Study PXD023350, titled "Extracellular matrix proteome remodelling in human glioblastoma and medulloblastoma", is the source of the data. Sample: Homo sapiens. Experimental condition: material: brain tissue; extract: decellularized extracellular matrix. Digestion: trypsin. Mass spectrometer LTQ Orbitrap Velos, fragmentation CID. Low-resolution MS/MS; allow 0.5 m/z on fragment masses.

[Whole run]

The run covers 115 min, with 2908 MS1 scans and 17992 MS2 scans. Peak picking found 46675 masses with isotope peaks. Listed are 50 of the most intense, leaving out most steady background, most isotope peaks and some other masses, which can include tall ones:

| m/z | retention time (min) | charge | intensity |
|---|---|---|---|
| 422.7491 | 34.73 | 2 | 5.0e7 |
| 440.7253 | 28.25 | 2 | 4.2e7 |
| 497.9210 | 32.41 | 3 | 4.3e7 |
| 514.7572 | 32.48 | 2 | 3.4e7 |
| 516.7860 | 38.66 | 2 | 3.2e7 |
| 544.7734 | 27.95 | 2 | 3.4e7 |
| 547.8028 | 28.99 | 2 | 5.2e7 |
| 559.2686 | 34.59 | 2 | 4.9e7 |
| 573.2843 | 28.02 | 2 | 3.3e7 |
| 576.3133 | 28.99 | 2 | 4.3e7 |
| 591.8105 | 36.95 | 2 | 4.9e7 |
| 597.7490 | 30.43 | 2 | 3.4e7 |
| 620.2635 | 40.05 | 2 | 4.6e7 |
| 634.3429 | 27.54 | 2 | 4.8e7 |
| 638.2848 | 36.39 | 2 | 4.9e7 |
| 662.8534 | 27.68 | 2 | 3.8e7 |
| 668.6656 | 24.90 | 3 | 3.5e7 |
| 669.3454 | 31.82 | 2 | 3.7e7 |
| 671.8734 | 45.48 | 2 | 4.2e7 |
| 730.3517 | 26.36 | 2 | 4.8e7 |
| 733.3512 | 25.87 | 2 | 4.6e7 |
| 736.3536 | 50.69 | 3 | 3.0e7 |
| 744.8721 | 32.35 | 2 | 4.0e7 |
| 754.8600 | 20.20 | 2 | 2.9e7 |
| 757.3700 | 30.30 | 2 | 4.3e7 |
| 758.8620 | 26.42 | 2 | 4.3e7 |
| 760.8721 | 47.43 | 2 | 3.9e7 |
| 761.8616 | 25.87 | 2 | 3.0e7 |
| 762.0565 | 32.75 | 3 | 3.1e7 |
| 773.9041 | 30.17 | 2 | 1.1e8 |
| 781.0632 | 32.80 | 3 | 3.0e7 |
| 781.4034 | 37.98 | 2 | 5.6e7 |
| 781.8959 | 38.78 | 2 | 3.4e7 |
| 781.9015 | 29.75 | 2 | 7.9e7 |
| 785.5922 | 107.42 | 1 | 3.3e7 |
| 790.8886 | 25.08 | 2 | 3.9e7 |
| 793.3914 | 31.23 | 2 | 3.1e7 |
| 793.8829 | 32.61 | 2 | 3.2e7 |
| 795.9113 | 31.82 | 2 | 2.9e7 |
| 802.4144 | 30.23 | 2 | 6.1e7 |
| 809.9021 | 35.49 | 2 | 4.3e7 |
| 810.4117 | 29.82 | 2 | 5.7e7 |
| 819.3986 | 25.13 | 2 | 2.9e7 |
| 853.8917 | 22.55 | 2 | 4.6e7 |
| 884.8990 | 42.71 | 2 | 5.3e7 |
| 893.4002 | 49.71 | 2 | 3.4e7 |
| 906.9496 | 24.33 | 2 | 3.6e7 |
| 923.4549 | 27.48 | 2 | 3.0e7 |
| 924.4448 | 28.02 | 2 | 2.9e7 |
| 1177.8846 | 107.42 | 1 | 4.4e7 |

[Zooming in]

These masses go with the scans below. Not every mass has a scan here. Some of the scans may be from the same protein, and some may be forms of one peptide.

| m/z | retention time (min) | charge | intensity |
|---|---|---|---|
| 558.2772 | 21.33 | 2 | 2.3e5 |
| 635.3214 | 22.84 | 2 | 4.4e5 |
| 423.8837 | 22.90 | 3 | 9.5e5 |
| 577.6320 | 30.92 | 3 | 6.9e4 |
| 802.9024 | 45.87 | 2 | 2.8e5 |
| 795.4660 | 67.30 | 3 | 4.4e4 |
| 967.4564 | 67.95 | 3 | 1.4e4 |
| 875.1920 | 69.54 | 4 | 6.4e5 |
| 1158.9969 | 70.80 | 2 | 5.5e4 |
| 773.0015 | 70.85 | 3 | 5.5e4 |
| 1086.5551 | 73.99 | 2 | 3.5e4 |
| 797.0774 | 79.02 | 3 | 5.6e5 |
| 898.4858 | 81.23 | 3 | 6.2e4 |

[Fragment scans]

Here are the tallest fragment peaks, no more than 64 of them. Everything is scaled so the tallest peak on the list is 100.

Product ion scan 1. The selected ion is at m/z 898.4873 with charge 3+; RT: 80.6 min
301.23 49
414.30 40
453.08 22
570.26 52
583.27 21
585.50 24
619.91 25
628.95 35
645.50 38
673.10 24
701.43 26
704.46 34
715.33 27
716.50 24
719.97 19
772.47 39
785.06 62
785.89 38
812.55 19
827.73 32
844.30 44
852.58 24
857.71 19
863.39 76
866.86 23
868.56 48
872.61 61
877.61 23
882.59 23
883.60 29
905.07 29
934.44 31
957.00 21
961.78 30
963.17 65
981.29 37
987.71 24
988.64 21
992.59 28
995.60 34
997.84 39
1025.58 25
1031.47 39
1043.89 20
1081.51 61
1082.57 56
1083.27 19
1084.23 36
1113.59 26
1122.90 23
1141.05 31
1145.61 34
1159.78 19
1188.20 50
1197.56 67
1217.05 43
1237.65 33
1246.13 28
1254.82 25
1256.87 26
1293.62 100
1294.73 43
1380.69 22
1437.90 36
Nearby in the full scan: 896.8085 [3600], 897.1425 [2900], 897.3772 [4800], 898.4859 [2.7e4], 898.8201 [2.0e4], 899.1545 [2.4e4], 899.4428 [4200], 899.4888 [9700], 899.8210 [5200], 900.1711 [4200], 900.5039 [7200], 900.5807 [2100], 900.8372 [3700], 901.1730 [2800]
Fragment annotation:
ion	m/z
b3	301.23
y6	701.43
y7	772.47
y16^2	863.39
b17^2	905.07
b18^2	961.78
b10	1081.51
y20^2	1113.59
y10	1145.61
y22^2	1197.56
y23^2	1254.82
b12	1293.62
b12 iso1	1294.73
b13	1380.69
Peptide matches:
1. NADPAELEQIVLSPAFILAAE[+57.0215]SLPK (confidence 20%)
2. [+57.0215]-NADPAELEQIVLSPAFILAAESLPK (confidence 5%)

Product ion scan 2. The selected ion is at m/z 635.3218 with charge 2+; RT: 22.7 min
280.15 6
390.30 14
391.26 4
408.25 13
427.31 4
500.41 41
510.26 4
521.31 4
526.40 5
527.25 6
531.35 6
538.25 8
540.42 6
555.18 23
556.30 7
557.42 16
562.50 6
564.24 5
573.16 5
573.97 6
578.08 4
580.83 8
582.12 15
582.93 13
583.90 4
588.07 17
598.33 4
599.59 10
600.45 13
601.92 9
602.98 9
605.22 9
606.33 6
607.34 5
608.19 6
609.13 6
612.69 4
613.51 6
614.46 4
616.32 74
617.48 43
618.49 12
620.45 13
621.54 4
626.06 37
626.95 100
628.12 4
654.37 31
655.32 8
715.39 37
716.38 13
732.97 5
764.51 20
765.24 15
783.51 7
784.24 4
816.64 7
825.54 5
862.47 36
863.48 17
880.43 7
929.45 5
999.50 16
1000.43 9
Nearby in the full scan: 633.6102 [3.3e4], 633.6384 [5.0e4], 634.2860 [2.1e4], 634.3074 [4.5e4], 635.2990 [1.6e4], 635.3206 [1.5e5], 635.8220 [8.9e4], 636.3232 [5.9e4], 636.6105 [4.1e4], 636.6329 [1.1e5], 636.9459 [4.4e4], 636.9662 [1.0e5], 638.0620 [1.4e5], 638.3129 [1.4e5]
Fragment annotation:
ion	m/z
y4 or b3-H2O	390.30
b3	408.25
y9^2	500.41
a4	527.25
b4-NH3	538.25
b4	555.18
b4 iso1	556.30
y10^2	557.42
y6-H2O	598.33
y6	616.32
precursor-H2O^2	626.06
b5	654.37
b5 iso1	655.32
y7	715.39
y7 iso1	716.38
y8	862.47
y8 iso1	863.48
b7	880.43
y9	999.50
y9 iso1	1000.43
Peptide matches:
1. [+57.0215]-VNHFVPEAGSR (confidence 85%)

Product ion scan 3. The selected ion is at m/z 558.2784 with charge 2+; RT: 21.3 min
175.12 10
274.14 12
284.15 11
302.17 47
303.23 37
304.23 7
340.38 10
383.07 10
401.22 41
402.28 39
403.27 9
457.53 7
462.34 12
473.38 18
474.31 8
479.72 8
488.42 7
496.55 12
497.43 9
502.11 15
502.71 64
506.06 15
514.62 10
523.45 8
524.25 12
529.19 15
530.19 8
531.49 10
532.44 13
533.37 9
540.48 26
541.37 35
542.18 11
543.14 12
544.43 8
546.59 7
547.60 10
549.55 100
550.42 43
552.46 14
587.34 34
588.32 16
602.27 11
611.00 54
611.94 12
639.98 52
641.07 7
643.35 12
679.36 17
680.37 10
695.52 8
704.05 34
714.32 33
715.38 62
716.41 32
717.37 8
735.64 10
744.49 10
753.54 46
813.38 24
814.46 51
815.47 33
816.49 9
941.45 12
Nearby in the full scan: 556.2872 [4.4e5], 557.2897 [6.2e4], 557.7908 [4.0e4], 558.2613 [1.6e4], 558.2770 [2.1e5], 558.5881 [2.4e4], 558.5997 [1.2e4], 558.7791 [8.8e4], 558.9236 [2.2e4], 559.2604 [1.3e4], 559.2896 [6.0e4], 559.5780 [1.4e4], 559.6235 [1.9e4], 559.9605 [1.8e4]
Fragment annotation:
ion	m/z
y1	175.12
a2	274.14
b2-H2O	284.15
b2	302.17
y2	303.23
b3	401.22
y3	402.28
y3 iso1	403.27
y4	473.38
b4	529.19
precursor-H2O^2	549.55
y5	587.34
y5 iso1	588.32
b5	643.35
b6	714.32
y6	715.38
y6 iso1	716.41
b7	813.38
y7	814.46
y7 iso1	815.47
b8	941.45
Peptide matches:
1. [+57.0215]-DEVQNAVQR (confidence 55%)
2. DE[+57.0215]VQNAVQR (confidence 10%)
3. D[+57.0215]EVQNAVQR (confidence 10%)

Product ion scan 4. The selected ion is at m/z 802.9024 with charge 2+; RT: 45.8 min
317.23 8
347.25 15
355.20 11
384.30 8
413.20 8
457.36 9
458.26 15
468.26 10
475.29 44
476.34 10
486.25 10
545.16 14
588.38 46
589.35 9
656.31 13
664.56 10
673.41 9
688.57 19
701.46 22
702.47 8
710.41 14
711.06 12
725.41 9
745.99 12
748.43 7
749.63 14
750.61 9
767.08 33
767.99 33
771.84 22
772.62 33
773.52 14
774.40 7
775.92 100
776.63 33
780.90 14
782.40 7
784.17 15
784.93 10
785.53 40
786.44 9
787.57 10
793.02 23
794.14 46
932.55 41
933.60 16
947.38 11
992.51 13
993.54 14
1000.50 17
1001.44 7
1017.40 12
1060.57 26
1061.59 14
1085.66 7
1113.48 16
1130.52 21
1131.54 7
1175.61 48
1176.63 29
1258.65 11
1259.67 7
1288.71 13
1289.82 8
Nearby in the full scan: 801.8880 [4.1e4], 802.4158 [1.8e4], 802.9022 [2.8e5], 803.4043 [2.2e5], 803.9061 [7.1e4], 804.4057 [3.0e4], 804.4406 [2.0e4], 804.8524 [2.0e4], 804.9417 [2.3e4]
Fragment annotation: none
Peptide matches: unknown

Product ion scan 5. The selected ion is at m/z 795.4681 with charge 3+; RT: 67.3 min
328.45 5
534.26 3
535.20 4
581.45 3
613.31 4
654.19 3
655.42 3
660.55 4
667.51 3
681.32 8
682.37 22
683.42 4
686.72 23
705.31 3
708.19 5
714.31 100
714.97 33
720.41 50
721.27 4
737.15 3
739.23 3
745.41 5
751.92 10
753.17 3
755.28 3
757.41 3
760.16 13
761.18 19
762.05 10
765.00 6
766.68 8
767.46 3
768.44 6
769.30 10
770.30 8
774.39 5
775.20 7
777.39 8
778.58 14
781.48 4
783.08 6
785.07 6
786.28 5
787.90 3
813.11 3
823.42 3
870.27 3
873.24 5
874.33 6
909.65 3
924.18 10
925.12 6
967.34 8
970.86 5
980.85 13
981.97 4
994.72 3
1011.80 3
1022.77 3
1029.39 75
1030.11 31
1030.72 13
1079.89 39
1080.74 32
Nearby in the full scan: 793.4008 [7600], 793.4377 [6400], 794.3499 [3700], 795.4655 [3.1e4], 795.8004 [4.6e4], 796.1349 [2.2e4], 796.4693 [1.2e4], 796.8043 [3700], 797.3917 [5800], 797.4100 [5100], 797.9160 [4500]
Fragment annotation:
ion	m/z
y6	660.55
y18^3	686.72
y19^3	720.41
y20-H2O^3	751.92
y13^2	766.68
y16^2	924.18
y17^2	980.85
y18^2	1029.39
y19^2	1079.89
Peptide matches:
1. LLTPITTLTSEQIQK[+57.0215]LLASTR (confidence 55%)
2. LLTPITTLTSE[+57.0215]QIQKLLASTR (confidence 10%)

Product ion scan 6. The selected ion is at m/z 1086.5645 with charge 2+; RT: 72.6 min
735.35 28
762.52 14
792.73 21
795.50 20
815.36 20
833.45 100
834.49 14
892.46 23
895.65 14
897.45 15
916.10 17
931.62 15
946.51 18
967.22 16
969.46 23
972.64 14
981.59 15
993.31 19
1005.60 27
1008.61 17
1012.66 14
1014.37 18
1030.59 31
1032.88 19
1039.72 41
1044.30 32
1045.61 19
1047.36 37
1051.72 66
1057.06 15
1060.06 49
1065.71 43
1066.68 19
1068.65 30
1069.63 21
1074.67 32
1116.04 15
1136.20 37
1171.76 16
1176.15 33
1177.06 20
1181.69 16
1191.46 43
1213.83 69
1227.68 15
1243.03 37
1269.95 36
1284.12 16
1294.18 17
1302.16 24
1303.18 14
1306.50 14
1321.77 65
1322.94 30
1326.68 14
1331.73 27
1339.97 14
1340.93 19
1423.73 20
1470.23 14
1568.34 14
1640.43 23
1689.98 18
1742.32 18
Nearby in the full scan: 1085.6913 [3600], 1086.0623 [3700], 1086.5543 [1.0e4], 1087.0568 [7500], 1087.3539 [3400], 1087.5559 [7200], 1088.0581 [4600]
Fragment annotation:
ion	m/z
y6	762.52
y7-H2O	815.36
y7	833.45
y7 iso1	834.49
b8	897.45
y8	946.51
b9	1012.66
y9	1047.36
b12-H2O	1321.77
b12-H2O iso1	1322.94
Peptide matches:
1. [+57.0215]-DVVLSIVNDLTIAESNC[+57.0215]PR (confidence 35%)

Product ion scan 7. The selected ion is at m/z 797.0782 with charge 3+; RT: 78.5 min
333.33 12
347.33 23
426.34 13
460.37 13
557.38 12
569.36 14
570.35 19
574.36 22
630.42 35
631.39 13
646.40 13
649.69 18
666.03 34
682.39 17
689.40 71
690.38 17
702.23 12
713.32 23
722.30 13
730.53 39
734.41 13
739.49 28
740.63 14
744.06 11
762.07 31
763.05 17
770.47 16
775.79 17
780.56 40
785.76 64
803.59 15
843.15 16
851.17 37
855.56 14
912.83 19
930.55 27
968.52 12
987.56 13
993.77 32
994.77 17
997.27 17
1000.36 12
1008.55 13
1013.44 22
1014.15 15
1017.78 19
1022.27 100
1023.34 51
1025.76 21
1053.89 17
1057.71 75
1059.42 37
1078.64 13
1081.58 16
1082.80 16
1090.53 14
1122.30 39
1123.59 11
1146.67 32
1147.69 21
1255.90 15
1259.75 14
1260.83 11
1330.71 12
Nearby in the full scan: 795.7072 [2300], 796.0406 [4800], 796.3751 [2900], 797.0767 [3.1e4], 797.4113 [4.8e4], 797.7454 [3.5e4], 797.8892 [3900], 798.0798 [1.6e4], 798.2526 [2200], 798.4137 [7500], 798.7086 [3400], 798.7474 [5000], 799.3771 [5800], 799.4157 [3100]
Fragment annotation:
ion	m/z
y3	347.33
a4	426.34
y4	460.37
b5	569.36
y5	574.36
b10^2	630.42
b11^2	666.03
b6	682.39
y6	689.40
y6 iso1	690.38
b12^2	730.53
b14^2	851.17
y8	930.55
y16^2	968.52
b17^2	1022.27
b18^2	1057.71
y9	1059.42
y18^2	1081.58
b19^2	1122.30
b9	1146.67
b9 iso1	1147.69
b10	1259.75
b10 iso1	1260.83
b11	1330.71
Peptide matches:
1. LNLLDLD[+57.0215]YELAEQLDNIAEK (confidence 50%)
2. LNLLDLDYE[+57.0215]LAEQLDNIAEK (confidence 10%)
3. LNLLD[+57.0215]LDYELAEQLDNIAEK (confidence 10%)

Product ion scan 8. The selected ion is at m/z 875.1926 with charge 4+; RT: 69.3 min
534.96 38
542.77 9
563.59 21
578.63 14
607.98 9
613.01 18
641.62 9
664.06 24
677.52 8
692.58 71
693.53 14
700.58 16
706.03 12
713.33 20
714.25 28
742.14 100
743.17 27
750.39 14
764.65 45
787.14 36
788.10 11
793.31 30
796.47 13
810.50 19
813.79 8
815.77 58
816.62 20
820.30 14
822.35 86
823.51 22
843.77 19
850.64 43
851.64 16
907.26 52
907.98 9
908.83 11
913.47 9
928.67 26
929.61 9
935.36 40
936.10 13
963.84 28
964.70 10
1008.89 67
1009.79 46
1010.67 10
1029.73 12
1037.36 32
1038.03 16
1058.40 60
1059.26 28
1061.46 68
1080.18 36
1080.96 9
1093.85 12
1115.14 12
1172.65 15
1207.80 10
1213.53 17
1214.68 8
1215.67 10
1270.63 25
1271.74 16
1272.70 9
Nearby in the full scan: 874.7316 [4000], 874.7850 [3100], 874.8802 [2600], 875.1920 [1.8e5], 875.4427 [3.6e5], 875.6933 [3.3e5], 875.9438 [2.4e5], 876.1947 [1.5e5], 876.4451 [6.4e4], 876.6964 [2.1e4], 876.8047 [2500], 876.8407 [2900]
Fragment annotation: none
Peptide matches: unknown

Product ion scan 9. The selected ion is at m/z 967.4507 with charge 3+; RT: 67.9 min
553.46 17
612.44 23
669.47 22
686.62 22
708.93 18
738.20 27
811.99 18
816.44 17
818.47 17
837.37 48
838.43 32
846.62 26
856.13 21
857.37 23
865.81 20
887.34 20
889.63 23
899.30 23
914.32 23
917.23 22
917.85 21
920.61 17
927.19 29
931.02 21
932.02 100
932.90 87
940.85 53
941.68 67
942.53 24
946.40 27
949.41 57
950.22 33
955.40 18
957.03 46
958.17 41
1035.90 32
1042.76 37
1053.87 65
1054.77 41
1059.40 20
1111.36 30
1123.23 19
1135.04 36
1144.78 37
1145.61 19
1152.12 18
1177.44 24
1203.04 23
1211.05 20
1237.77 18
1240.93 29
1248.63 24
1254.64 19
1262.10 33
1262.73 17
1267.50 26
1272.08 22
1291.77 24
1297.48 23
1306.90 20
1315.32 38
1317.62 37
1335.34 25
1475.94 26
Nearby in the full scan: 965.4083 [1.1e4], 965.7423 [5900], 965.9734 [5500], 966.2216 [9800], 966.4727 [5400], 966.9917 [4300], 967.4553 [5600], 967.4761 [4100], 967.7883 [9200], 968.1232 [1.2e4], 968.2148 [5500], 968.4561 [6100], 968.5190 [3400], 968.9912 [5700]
Fragment annotation:
ion	m/z
y7	837.37
y7 iso1	838.43
b15^2	846.62
y17^2	914.32
y19^2	1035.90
b21-H2O^2 or b10	1144.78
b22^2	1211.05
b11	1291.77
b24^2	1335.34
Peptide matches:
1. EC[+57.0215]PVFPTELAFALDTSEGVNQDTFGR (confidence 60%)

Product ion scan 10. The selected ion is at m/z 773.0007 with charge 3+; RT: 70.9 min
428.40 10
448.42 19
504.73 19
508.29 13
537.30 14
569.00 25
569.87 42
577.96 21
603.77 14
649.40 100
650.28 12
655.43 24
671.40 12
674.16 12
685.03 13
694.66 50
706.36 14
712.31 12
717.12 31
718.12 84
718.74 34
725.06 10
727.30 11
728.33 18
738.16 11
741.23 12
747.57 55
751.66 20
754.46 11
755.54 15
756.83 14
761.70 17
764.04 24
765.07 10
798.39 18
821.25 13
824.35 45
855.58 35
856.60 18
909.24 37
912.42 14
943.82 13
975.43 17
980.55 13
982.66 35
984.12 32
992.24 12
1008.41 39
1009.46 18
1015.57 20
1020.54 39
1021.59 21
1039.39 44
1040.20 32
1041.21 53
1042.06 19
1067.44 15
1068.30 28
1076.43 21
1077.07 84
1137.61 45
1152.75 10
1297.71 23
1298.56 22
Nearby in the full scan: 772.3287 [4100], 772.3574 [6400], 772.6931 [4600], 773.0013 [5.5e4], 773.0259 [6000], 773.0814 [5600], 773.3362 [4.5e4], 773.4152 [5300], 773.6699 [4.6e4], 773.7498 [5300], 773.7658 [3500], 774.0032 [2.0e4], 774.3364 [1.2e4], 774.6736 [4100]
Fragment annotation:
ion	m/z
b10^2	649.40
b5	741.23
b12^2	747.57
b6	798.39
b13^2	821.25
y7	824.35
b16-H2O^2	975.43
b8	1008.41
b8 iso1	1009.46
y9	1020.54
y9 iso1	1021.59
b17^2	1041.21
b18^2	1076.43
b9	1137.61
Peptide matches:
1. C[+57.0215]PC[+57.0215]C[+57.0215]YGPLEC[+57.0215]PVFPTELAF (confidence 90%)

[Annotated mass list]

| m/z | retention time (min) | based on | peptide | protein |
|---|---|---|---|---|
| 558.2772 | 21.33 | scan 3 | [+57.0215]-DEVQNAVQR (uncertain) | COL6A3, if the peptide is right |
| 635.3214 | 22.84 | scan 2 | [+57.0215]-VNHFVPEAGSR | COL6A3 |
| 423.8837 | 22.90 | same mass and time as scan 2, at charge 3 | [+57.0215]-VNHFVPEAGSR | COL6A3 |
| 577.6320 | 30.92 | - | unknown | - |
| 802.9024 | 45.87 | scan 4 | unknown | - |
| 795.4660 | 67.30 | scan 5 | LLTPITTLTSEQIQK[+57.0215]LLASTR (uncertain) | COL6A3, if the peptide is right |
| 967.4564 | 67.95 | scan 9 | EC[+57.0215]PVFPTELAFALDTSEGVNQDTFGR (uncertain) | COL6A3, if the peptide is right |
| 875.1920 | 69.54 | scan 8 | unknown | - |
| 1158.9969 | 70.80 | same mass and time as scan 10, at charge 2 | C[+57.0215]PC[+57.0215]C[+57.0215]YGPLEC[+57.0215]PVFPTELAF | COL6A3 |
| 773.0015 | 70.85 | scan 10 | C[+57.0215]PC[+57.0215]C[+57.0215]YGPLEC[+57.0215]PVFPTELAF | COL6A3 |
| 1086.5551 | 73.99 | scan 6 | [+57.0215]-DVVLSIVNDLTIAESNC[+57.0215]PR (only a guess) | COL6A3, if the peptide is right |
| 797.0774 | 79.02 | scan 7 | LNLLDLD[+57.0215]YELAEQLDNIAEK (only a guess) | COL6A3, if the peptide is right |
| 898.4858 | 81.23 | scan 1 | NADPAELEQIVLSPAFILAAE[+57.0215]SLPK (only a guess) | COL6A3, if the peptide is right |

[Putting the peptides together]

- Scans 2 and 10: 2 peptides of Collagen alpha-3(VI) chain (COL6A3, P12111). These scans cover residues 1728-1738 and 2387-2405 of its 3177 residues. Scans 1, 3, 5, 6, 7 and 9 may belong here too.